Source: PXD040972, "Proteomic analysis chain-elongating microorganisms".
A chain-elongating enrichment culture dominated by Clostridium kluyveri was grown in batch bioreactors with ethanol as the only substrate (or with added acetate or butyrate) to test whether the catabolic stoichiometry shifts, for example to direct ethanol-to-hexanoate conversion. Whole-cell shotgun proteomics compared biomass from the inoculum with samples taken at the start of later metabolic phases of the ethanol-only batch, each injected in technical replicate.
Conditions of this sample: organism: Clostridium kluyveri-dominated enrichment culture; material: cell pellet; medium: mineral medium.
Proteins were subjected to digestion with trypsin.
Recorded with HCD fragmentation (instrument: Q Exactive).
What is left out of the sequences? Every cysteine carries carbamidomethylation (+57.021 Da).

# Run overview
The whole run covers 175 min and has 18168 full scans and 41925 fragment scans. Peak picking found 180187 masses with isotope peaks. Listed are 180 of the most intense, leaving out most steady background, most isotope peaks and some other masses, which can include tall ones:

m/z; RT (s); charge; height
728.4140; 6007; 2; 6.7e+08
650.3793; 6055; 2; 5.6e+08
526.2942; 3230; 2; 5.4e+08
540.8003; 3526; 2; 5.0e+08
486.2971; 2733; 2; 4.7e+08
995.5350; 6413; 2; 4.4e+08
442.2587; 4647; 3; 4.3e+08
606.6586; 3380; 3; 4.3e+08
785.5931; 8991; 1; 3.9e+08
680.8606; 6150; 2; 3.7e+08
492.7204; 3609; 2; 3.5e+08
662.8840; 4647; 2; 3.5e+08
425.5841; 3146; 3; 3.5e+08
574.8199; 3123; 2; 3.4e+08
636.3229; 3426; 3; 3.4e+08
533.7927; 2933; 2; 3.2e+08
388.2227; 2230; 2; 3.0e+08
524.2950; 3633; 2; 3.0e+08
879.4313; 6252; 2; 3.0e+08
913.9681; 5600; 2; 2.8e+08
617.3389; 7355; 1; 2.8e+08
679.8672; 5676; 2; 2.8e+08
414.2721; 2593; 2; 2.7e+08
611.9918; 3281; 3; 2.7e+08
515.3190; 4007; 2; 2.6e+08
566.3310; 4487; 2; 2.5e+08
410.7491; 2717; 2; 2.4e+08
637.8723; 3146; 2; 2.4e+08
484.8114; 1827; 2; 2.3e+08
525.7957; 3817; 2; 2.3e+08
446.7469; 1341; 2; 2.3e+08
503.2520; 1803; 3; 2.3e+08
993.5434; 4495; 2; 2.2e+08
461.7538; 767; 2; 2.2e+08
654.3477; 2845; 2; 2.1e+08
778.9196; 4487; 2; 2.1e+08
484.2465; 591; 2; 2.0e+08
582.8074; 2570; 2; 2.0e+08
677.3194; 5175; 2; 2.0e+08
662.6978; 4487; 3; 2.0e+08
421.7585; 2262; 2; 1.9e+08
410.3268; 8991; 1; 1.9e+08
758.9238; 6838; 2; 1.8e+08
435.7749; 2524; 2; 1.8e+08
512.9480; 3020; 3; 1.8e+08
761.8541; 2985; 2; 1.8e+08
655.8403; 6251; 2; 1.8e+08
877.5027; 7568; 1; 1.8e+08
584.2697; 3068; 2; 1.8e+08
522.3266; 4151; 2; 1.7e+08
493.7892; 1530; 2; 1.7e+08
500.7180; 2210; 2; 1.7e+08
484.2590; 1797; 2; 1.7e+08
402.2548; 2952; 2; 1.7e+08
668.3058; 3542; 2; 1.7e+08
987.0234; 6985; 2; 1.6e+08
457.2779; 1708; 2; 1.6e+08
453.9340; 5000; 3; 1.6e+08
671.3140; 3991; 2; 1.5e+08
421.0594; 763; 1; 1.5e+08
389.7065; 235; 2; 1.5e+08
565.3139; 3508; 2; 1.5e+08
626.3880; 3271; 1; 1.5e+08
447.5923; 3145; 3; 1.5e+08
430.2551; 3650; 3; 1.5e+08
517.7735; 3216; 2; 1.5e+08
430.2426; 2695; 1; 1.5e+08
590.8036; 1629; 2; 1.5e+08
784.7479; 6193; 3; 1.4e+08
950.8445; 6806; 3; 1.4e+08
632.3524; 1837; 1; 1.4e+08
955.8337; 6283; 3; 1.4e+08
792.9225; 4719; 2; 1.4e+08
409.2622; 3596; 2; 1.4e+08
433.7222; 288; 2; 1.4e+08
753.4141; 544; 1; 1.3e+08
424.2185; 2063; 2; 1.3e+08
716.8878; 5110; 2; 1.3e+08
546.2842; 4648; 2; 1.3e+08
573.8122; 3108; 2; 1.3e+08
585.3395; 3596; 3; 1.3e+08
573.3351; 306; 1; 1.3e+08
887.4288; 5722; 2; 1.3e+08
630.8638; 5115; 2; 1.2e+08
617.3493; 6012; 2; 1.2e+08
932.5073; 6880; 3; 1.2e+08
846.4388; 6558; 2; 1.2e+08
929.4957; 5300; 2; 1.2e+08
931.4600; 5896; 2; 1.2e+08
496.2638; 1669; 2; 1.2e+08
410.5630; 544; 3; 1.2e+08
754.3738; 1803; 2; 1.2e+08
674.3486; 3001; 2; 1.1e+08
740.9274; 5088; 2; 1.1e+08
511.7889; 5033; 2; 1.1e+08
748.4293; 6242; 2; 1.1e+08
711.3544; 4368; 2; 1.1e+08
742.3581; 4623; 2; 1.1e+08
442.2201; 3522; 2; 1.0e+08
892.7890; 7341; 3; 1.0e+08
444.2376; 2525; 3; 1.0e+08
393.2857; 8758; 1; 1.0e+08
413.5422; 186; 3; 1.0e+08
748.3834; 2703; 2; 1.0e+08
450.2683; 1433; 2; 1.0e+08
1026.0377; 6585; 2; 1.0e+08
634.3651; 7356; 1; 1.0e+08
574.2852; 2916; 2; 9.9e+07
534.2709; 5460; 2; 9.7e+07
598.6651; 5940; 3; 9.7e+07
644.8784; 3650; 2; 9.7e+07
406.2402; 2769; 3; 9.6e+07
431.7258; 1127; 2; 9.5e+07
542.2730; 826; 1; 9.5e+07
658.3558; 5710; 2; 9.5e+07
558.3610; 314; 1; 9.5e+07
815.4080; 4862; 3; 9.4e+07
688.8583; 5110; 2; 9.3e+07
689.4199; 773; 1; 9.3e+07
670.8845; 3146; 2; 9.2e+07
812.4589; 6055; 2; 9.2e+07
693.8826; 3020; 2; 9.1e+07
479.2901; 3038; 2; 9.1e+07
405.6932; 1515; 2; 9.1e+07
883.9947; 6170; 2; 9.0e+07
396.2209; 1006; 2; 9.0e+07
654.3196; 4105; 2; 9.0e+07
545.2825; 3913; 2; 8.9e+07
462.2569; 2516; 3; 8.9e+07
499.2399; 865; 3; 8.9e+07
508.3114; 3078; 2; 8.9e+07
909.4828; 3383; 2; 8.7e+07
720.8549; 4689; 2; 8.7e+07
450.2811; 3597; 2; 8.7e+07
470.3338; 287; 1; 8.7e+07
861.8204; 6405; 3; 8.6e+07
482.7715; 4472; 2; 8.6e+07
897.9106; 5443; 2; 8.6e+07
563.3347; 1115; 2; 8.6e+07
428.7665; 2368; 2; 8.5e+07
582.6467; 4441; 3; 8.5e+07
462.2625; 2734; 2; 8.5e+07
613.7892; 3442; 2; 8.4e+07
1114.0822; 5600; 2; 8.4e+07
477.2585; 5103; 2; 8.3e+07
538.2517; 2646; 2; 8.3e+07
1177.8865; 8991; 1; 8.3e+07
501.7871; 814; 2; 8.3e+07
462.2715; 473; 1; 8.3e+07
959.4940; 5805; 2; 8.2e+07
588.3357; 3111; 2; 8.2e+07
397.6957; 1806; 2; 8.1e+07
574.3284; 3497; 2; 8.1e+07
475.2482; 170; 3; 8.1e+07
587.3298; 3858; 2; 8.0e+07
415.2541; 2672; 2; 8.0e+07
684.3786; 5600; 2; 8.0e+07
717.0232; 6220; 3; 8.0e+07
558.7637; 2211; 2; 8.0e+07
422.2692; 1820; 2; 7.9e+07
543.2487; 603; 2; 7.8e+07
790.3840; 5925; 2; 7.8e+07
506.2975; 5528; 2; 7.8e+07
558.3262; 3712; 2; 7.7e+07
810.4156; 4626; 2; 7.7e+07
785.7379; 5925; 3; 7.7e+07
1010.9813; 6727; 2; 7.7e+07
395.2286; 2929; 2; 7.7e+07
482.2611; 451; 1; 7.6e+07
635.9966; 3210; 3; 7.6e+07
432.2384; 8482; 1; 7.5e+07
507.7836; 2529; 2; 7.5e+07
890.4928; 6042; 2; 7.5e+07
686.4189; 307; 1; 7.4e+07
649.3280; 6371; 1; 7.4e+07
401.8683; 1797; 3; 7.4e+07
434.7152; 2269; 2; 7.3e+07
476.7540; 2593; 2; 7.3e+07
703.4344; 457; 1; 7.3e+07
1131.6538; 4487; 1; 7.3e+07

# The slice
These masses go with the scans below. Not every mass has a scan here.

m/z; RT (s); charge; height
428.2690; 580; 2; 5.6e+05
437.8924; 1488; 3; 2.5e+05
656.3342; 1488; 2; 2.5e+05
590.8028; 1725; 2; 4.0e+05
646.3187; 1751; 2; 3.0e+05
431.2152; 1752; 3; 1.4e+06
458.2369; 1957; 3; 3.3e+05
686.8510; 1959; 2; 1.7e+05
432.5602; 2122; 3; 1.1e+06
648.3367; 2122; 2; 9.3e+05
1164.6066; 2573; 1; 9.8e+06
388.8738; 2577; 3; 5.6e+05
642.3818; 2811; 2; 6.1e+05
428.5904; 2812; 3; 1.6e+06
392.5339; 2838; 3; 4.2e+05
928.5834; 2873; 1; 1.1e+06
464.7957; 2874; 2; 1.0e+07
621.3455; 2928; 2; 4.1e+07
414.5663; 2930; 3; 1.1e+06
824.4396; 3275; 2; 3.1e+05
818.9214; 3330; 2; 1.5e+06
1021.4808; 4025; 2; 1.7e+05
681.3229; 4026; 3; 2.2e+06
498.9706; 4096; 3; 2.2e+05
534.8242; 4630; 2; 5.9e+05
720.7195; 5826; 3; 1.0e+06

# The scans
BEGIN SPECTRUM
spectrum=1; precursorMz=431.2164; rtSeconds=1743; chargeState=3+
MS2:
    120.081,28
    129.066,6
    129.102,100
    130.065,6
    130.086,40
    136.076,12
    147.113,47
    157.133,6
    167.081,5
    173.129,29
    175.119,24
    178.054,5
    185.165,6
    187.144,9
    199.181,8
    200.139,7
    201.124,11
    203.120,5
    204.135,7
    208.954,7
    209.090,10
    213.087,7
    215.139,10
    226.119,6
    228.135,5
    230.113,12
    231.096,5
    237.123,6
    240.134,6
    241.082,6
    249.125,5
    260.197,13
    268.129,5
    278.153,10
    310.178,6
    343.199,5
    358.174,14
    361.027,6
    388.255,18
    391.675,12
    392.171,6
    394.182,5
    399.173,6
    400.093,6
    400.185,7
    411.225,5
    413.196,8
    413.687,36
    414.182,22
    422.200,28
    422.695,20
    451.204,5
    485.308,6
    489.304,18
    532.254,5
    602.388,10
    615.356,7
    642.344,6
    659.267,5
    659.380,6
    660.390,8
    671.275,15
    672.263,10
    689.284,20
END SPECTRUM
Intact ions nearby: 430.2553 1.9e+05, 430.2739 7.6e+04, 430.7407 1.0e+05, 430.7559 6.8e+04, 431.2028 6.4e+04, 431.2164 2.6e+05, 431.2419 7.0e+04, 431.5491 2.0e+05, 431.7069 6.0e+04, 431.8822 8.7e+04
Leading candidate: NKEFMHNIMK - good
Ion assignments: 147.113 = y1 +K; 278.153 = y2 +M; 642.344 = y5 +HNI; 394.182 = b6++; 451.204 = b7++ +N; 129.102 = y1-H2O; 130.086 = y1-NH3; 226.119 = b2-NH3; 120.081 = imm(F)

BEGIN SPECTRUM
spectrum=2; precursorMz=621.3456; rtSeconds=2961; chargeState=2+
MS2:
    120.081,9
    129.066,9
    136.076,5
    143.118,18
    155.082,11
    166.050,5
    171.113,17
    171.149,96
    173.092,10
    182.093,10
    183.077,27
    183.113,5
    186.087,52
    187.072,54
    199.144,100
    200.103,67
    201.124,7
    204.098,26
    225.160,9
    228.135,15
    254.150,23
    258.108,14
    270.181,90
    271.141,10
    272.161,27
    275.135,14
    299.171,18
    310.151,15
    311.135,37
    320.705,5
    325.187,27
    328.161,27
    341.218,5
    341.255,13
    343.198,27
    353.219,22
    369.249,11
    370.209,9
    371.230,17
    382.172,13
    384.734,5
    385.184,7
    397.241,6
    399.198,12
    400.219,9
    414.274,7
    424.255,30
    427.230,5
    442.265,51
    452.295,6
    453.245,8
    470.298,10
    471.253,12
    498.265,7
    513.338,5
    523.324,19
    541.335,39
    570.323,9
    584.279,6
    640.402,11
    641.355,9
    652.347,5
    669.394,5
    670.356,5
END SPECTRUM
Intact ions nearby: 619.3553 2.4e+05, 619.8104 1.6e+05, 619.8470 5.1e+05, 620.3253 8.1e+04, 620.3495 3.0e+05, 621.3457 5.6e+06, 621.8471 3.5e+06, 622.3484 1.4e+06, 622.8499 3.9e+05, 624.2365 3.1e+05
Leading candidate: VVAVTAVQAQAQG - firm
Ion assignments: 204.098 = y2 +QG; 275.135 = y3 +A; 199.144 = b2 +VV; 270.181 = b3 +A; 369.249 = b4 +V; 470.298 = b5 +T; 541.335 = b6 +A; 640.402 = b7 +V; 186.087 = y2-H2O; 187.072 = y2-NH3; 258.108 = y3-NH3; 385.184 = y4-H2O; 523.324 = b6-H2O; 171.149 = a2; 341.255 = a4; 513.338 = a6; 254.150 = int(AVT-H2O); 271.141 = int(AQA); 272.161 = int(AVT); 299.171 = int(AVQ); 328.161 = int(QAQ); 343.198 = int(AVTA); 370.209 = int(AVQA); 371.230 = int(VAVT); 399.198 = int(QAQA); 400.219 = int(TAVQ); 427.230 = int(VQAQ)

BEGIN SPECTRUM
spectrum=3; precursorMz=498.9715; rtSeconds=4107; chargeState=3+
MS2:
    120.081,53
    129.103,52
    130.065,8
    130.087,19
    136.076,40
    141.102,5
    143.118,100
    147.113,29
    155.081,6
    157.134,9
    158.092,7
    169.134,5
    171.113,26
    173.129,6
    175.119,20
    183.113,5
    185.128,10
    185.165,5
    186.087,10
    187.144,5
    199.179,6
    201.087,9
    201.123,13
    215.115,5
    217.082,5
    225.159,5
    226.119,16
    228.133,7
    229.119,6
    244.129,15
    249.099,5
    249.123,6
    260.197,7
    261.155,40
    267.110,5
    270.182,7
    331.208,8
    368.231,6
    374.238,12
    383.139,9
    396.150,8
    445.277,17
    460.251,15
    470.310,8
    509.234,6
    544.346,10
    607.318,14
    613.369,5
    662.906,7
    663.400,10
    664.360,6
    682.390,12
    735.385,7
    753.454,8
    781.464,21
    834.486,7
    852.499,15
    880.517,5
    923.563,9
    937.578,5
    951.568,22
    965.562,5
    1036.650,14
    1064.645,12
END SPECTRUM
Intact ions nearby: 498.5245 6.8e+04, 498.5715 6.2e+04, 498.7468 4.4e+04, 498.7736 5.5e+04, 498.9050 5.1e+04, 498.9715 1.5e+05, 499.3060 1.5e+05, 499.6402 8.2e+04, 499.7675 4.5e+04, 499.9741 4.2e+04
Leading candidate: GIVLREPSVVAINK - firm
Ion assignments: 147.113 = y1 +K; 261.155 = y2 +N; 374.238 = y3 +I; 445.277 = y4 +A; 544.346 = y5 +V; 613.369 = y11++; 662.906 = y12++ +V; 171.113 = b2 +GI; 270.182 = b3 +V; 852.499 = b8; 951.568 = b9 +V; 129.103 = y1-H2O; 130.087 = y1-NH3; 244.129 = y2-NH3; 834.486 = b8-H2O; 143.118 = a2; 923.563 = a9

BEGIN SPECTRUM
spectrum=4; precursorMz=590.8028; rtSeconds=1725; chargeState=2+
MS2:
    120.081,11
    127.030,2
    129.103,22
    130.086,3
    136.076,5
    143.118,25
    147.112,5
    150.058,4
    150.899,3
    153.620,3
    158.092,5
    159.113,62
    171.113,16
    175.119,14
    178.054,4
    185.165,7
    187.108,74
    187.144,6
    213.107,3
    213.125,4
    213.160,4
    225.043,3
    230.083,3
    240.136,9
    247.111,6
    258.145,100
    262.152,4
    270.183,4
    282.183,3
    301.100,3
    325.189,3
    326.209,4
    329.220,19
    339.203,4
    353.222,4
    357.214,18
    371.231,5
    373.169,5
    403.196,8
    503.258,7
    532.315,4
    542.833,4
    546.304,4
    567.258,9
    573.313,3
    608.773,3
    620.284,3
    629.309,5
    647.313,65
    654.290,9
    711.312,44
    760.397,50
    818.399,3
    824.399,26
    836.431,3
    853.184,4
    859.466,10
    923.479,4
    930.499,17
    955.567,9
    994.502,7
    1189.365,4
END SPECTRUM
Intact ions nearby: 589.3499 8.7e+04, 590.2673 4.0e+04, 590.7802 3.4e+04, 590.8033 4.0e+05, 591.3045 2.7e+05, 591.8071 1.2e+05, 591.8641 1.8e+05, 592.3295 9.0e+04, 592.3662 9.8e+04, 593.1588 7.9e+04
Leading candidate: SVAVLGSGTM[+15.9949]SR - firm
Ion assignments: 175.119 = y1 +R; 262.152 = y2 +S; 567.258 = y5 +GTM[+15.9949]; 654.290 = y6 +S; 711.312 = y7 +G; 824.399 = y8 +L; 994.502 = y10 +AV; 187.108 = b2 +SV; 258.145 = b3 +A; 357.214 = b4 +V; 158.092 = y1-NH3; 503.258 = y5-CH4SO; 647.313 = y7-CH4SO; 760.397 = y8-CH4SO; 859.466 = y9-CH4SO; 930.499 = y10-CH4SO; 240.136 = b3-H2O; 339.203 = b4-H2O; 159.113 = a2; 329.220 = a4; 143.118 = int(VA-CO); 171.113 = int(VA); 185.165 = int(VL-CO); 213.160 = int(VL); 270.183 = int(VAV)

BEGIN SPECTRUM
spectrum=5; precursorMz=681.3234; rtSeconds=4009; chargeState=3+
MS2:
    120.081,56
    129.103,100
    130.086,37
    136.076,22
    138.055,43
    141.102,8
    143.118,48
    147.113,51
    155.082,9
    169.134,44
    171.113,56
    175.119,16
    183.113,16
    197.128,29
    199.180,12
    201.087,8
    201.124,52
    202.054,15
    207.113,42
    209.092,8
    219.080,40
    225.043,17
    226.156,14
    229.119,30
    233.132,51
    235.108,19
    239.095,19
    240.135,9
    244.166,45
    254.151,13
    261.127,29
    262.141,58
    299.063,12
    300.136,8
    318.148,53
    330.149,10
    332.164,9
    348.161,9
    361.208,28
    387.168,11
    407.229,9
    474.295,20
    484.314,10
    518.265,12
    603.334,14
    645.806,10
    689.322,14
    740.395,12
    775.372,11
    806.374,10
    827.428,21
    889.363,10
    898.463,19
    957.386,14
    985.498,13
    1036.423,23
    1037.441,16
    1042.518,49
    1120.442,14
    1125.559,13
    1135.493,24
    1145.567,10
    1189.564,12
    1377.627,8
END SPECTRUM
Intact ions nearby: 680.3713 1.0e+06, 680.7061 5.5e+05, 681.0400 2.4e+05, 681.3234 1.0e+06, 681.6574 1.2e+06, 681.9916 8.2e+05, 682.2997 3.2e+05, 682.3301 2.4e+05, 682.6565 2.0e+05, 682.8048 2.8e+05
Leading candidate: VAM[+15.9949]LSFSTM[+15.9949]GSASHELVDK - firm
Ion assignments: 147.113 = y1 +K; 262.141 = y2 +D; 361.208 = y3 +V; 474.295 = y4 +L; 603.334 = y5 +E; 740.395 = y6 +H; 827.428 = y7 +S; 898.463 = y8 +A; 985.498 = y9 +S; 1042.518 = y10 +G; 1189.564 = y11 +M[+15.9949]; 645.806 = y12++ +T; 1377.627 = y13 +S; 689.322 = y13++; 806.374 = y15++ +SF; 171.113 = b2 +VA; 318.148 = b3 +M[+15.9949]; 518.265 = b5 +LS; 129.103 = y1-H2O; 130.086 = y1-NH3; 1125.559 = y11-CH4SO; 254.151 = b3-CH4SO; 300.136 = b3-H2O; 143.118 = a2; 330.149 = int(M[+15.9949]LS-H2O); 332.164 = int(AM[+15.9949]L); 348.161 = int(M[+15.9949]LS); 120.081 = imm(F)

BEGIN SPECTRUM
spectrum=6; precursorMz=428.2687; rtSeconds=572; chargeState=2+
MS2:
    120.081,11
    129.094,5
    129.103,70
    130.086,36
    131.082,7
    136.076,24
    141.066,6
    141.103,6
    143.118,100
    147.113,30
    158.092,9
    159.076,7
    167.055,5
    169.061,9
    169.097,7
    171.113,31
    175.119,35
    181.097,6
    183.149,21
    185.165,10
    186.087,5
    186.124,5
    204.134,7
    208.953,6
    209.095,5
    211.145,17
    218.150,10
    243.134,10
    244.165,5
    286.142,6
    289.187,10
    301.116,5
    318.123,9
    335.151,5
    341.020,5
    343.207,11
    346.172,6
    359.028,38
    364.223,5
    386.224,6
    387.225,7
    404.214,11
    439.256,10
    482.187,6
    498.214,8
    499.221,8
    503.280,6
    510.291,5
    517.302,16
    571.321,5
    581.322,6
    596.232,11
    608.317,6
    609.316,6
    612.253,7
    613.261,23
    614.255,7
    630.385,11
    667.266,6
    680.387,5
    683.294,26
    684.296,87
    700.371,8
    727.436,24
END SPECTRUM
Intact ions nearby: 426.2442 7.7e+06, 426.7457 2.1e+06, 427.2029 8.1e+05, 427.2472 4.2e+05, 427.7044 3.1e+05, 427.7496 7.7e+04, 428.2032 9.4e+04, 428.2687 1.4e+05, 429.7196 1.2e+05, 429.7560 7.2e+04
Leading candidate: KPLIDAAK - firm
Ion assignments: 147.113 = y1 +K; 218.150 = y2 +A; 289.187 = y3 +A; 404.214 = y4 +D; 517.302 = y5 +I; 630.385 = y6 +L; 727.436 = y7 +P; 364.223 = y7++; 129.103 = y1-H2O; 130.086 = y1-NH3

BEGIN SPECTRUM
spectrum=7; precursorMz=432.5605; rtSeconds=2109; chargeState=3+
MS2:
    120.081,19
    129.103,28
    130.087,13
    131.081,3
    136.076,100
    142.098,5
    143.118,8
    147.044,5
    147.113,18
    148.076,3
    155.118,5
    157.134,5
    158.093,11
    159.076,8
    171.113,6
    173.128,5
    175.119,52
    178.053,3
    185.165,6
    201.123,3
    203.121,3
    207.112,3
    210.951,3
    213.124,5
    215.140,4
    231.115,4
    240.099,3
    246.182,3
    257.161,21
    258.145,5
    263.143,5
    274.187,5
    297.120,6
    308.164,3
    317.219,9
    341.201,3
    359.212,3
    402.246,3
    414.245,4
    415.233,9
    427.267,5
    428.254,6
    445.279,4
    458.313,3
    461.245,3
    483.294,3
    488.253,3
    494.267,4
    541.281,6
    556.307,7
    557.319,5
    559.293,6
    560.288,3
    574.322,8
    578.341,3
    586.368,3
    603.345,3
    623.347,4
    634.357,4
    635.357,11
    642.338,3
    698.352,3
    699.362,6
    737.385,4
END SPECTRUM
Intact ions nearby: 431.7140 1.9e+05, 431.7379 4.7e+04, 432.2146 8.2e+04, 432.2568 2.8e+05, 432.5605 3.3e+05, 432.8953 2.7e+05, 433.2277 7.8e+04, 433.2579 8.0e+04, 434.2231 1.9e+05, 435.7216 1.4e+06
Leading candidate: KMVEAYEQGLK - firm
Ion assignments: 147.113 = y1 +K; 317.219 = y3 +GL; 445.279 = y4 +Q; 574.322 = y5 +E; 737.385 = y6 +Y; 359.212 = b3 +KMV; 488.253 = b4 +E; 559.293 = b5 +A; 129.103 = y1-H2O; 130.087 = y1-NH3; 427.267 = y4-H2O; 428.254 = y4-NH3; 556.307 = y5-H2O; 341.201 = b3-H2O; 541.281 = b5-H2O; 136.076 = imm(Y)

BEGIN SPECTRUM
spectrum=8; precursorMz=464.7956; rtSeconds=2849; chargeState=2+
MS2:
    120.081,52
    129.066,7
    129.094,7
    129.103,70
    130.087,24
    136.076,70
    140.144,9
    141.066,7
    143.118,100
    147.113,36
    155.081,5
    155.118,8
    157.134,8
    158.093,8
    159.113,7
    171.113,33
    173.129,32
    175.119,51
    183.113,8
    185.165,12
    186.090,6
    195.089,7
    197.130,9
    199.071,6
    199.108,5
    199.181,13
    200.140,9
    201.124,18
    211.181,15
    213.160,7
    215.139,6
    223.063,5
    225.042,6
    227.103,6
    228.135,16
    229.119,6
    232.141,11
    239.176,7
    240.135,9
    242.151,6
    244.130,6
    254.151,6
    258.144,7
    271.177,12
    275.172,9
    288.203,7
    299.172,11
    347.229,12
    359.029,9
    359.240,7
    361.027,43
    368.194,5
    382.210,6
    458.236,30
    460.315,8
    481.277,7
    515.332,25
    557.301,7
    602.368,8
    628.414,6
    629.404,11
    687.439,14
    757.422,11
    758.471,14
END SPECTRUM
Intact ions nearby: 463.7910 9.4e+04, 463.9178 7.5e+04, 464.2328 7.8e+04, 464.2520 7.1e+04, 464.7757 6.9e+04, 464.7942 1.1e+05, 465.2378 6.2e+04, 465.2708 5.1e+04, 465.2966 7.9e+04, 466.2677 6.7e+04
Leading candidate: GIAGAVITVK - firm
Ion assignments: 147.113 = y1 +K; 347.229 = y3 +TV; 460.315 = y4 +I; 687.439 = y7 +GAV; 758.471 = y8 +A; 171.113 = b2 +GI; 242.151 = b3 +A; 299.172 = b4 +G; 129.103 = y1-H2O; 130.087 = y1-NH3; 143.118 = a2; 271.177 = a4; 228.135 = int(GAV)

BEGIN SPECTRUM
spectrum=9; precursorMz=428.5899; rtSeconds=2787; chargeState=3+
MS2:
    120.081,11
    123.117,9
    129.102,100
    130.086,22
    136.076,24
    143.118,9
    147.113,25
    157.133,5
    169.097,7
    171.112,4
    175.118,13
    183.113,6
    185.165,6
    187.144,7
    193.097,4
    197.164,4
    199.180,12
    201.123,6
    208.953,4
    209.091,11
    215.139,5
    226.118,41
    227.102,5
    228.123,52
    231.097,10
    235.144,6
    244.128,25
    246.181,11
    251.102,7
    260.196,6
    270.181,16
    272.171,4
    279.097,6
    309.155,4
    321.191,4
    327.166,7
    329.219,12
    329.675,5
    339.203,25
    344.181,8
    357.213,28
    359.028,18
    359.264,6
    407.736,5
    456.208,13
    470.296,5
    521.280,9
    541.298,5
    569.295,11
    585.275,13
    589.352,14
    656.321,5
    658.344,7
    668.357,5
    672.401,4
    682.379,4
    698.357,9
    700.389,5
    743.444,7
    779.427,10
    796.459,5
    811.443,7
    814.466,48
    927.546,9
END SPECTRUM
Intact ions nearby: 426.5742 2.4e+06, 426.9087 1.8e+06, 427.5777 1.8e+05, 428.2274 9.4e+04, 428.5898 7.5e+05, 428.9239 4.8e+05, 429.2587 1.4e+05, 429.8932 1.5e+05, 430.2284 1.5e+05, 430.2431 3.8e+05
Leading candidate: IDKLPQTELVK - firm
Ion assignments: 147.113 = y1 +K; 246.181 = y2 +V; 359.264 = y3 +L; 589.352 = y5 +TE; 814.466 = y7 +PQ; 407.736 = y7++; 927.546 = y8 +L; 357.213 = b3 +IDK; 470.296 = b4 +L; 796.459 = b7 +PQT; 129.102 = y1-H2O; 130.086 = y1-NH3; 700.389 = y6-NH3; 339.203 = b3-H2O; 779.427 = b7-NH3; 201.123 = a2; 329.219 = a3; 309.155 = int(PQT-H2O); 327.166 = int(PQT); 344.181 = int(TEL); 456.208 = int(PQTE); 569.295 = int(PQTEL); 668.357 = int(PQTELV)

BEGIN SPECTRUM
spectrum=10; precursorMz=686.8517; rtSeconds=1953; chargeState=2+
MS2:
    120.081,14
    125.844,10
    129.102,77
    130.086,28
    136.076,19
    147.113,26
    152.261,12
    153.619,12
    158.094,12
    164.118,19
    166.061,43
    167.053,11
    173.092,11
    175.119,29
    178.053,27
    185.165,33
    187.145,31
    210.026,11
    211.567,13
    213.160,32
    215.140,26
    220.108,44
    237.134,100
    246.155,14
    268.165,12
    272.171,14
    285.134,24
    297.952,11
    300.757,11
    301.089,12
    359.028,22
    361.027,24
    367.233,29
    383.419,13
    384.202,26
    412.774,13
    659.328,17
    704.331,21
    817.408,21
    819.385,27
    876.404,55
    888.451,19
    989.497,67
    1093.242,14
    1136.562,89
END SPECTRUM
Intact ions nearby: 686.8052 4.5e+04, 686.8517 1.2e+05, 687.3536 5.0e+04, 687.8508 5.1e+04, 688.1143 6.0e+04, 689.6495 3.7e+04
Leading candidate: VHFTAIQSNEAR - firm
Ion assignments: 175.119 = y1 +R; 246.155 = y2 +A; 704.331 = y6; 817.408 = y7 +I; 888.451 = y8 +A; 989.497 = y9 +T; 1136.562 = y10 +F; 237.134 = b2 +VH; 384.202 = b3 +F; 158.094 = y1-NH3; 120.081 = imm(F)

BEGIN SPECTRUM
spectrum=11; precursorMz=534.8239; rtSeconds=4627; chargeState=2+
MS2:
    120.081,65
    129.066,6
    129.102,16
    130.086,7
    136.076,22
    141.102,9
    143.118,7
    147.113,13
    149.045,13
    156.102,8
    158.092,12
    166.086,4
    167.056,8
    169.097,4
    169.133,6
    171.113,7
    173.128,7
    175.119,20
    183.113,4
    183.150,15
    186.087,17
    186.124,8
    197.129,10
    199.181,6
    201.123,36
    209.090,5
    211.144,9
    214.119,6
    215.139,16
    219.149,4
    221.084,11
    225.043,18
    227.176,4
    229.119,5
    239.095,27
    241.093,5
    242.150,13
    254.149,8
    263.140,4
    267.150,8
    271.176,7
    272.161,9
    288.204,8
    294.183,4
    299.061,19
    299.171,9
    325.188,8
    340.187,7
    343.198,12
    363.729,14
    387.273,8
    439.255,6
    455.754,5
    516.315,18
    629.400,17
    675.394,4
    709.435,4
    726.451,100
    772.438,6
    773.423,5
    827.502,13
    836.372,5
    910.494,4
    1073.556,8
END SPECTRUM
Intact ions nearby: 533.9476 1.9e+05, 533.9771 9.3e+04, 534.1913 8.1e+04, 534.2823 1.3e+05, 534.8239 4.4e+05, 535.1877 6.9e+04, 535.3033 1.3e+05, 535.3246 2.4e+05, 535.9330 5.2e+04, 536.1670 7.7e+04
Leading candidate: AGLTPIEVLR - firm
Ion assignments: 175.119 = y1 +R; 288.204 = y2 +L; 387.273 = y3 +V; 516.315 = y4 +E; 629.400 = y5 +I; 726.451 = y6 +P; 363.729 = y6++; 827.502 = y7 +T; 129.066 = b2 +AG; 242.150 = b3 +L; 343.198 = b4 +T; 158.092 = y1-NH3; 271.176 = y2-NH3; 325.188 = b4-H2O; 254.149 = int(GLT-H2O); 272.161 = int(GLT); 340.187 = int(PIE); 439.255 = int(PIEV)

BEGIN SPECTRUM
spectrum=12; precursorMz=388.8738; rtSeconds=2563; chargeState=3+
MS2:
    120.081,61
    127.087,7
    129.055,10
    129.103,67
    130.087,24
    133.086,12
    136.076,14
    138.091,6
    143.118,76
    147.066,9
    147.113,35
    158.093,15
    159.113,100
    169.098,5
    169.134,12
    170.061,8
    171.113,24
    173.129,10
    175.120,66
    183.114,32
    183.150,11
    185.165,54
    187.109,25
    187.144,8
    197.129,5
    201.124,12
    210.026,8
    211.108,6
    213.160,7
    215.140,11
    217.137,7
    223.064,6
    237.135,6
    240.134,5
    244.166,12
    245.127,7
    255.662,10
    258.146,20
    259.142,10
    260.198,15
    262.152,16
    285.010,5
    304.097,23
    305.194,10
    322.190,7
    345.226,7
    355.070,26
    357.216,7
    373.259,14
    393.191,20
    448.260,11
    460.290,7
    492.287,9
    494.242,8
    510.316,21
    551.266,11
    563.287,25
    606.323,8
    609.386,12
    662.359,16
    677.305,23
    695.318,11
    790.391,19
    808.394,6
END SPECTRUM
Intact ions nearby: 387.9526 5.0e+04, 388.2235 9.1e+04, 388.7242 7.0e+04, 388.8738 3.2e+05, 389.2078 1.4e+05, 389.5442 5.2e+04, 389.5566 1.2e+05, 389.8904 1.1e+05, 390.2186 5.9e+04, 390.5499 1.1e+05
Against scan 4, the neutral mass is about 15.99 Da lighter. The peaks in common include scan 4's b2, b3, b4, y1 and y2. Shifted by that mass: that scan's y5 to 551.266, y7 to 695.318.
Leading candidate: SVAVLGSGTMSR - firm
Ion assignments: 175.120 = y1 +R; 262.152 = y2 +S; 393.191 = y3 +M; 494.242 = y4 +T; 551.266 = y5 +G; 695.318 = y7 +GS; 187.109 = b2 +SV; 258.146 = b3 +A; 357.216 = b4 +V; 158.093 = y1-NH3; 245.127 = y2-NH3; 677.305 = y7-H2O; 790.391 = y8-H2O; 169.098 = b2-H2O; 240.134 = b3-H2O; 159.113 = a2

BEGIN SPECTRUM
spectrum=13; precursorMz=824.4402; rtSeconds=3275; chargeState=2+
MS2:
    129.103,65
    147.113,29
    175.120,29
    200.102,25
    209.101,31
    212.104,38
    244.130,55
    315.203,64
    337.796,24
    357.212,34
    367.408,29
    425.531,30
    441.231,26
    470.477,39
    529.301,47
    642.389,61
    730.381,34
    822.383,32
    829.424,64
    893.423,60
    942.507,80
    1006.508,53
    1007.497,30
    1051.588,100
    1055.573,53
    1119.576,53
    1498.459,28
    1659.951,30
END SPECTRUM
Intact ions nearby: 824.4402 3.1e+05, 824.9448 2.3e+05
Leading candidate: KDTALILATGGEGM[+15.9949]VR - good
Ion assignments: 175.120 = y1 +R; 822.383 = y8; 893.423 = y9 +A; 1006.508 = y10 +L; 1119.576 = y11 +I; 244.130 = b2 +KD; 529.301 = b5 +TAL; 642.389 = b6 +I; 829.424 = y9-CH4SO; 942.507 = y10-CH4SO

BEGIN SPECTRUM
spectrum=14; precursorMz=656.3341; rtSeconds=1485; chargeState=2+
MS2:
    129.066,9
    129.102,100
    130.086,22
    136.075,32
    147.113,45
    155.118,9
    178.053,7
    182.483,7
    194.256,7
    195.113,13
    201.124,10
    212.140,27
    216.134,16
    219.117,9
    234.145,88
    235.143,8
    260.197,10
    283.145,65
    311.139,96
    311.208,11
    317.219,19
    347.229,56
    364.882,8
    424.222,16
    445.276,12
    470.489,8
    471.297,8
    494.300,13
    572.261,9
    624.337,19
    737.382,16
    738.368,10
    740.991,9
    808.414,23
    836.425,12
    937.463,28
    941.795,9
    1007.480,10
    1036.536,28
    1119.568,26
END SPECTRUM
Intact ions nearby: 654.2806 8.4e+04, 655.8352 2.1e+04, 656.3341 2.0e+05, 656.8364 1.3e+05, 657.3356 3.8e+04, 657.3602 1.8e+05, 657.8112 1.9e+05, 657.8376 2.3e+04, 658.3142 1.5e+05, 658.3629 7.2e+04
Against scan 7, this peptide measures about 15.99 Da heavier. Shared peaks include scan 7's y1, y3, y4 and y6.
Leading candidate: KM[+15.9949]VEAYEQGLK - firm
Ion assignments: 147.113 = y1 +K; 260.197 = y2 +L; 317.219 = y3 +G; 445.276 = y4 +Q; 737.382 = y6 +YE; 808.414 = y7 +A; 937.463 = y8 +E; 1036.536 = y9 +V; 129.102 = y1-H2O; 130.086 = y1-NH3; 1119.568 = y10-CH4SO; 212.140 = b2-CH4SO; 311.208 = b3-CH4SO; 624.337 = prec-CH4SO++; 136.075 = imm(Y)

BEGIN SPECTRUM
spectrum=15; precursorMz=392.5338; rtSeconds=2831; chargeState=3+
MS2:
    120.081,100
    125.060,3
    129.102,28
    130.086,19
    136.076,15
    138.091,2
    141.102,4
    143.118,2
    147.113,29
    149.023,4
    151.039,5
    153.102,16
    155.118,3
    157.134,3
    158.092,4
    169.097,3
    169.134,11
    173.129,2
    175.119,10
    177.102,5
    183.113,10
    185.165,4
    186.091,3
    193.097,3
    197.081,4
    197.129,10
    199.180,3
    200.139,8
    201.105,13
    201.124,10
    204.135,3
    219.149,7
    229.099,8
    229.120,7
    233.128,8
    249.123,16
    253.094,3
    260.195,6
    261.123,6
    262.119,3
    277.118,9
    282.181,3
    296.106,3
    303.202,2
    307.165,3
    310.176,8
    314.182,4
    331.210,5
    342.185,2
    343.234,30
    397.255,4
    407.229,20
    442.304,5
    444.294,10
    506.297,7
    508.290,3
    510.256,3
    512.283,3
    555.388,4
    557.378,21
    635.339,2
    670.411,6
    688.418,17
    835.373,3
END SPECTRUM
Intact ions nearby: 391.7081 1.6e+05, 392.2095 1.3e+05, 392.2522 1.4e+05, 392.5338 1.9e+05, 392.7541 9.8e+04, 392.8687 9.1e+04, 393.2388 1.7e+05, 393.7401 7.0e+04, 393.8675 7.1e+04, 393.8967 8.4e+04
Leading candidate: NLICYDHLK - firm
Ion assignments: 147.113 = y1 +K; 260.195 = y2 +L; 397.255 = y3 +H; 512.283 = y4 +D; 835.373 = y6 +CY; 129.102 = y1-H2O; 130.086 = y1-NH3; 200.139 = a2; 136.076 = imm(Y)

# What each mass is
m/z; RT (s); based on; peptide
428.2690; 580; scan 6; KPLIDAAK
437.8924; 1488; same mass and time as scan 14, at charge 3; KM[+15.9949]VEAYEQGLK
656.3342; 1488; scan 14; KM[+15.9949]VEAYEQGLK
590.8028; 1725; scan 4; SVAVLGSGTM[+15.9949]SR
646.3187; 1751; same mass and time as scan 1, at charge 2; NKEFMHNIMK
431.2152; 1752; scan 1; NKEFMHNIMK
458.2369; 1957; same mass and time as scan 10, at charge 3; VHFTAIQSNEAR
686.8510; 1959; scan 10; VHFTAIQSNEAR
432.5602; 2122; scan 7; KMVEAYEQGLK
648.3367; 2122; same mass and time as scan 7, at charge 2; KMVEAYEQGLK
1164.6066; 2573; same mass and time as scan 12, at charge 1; SVAVLGSGTMSR
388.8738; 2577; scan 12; SVAVLGSGTMSR
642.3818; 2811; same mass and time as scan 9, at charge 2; IDKLPQTELVK
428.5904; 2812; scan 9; IDKLPQTELVK
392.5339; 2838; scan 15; NLICYDHLK
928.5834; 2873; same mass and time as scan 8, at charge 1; GIAGAVITVK
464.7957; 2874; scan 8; GIAGAVITVK
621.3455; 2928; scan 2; VVAVTAVQAQAQG
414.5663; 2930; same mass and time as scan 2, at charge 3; VVAVTAVQAQAQG
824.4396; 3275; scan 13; KDTALILATGGEGM[+15.9949]VR
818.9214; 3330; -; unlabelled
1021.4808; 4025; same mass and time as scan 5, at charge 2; VAM[+15.9949]LSFSTM[+15.9949]GSASHELVDK
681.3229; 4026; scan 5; VAM[+15.9949]LSFSTM[+15.9949]GSASHELVDK
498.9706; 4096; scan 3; GIVLREPSVVAINK
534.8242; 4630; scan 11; AGLTPIEVLR
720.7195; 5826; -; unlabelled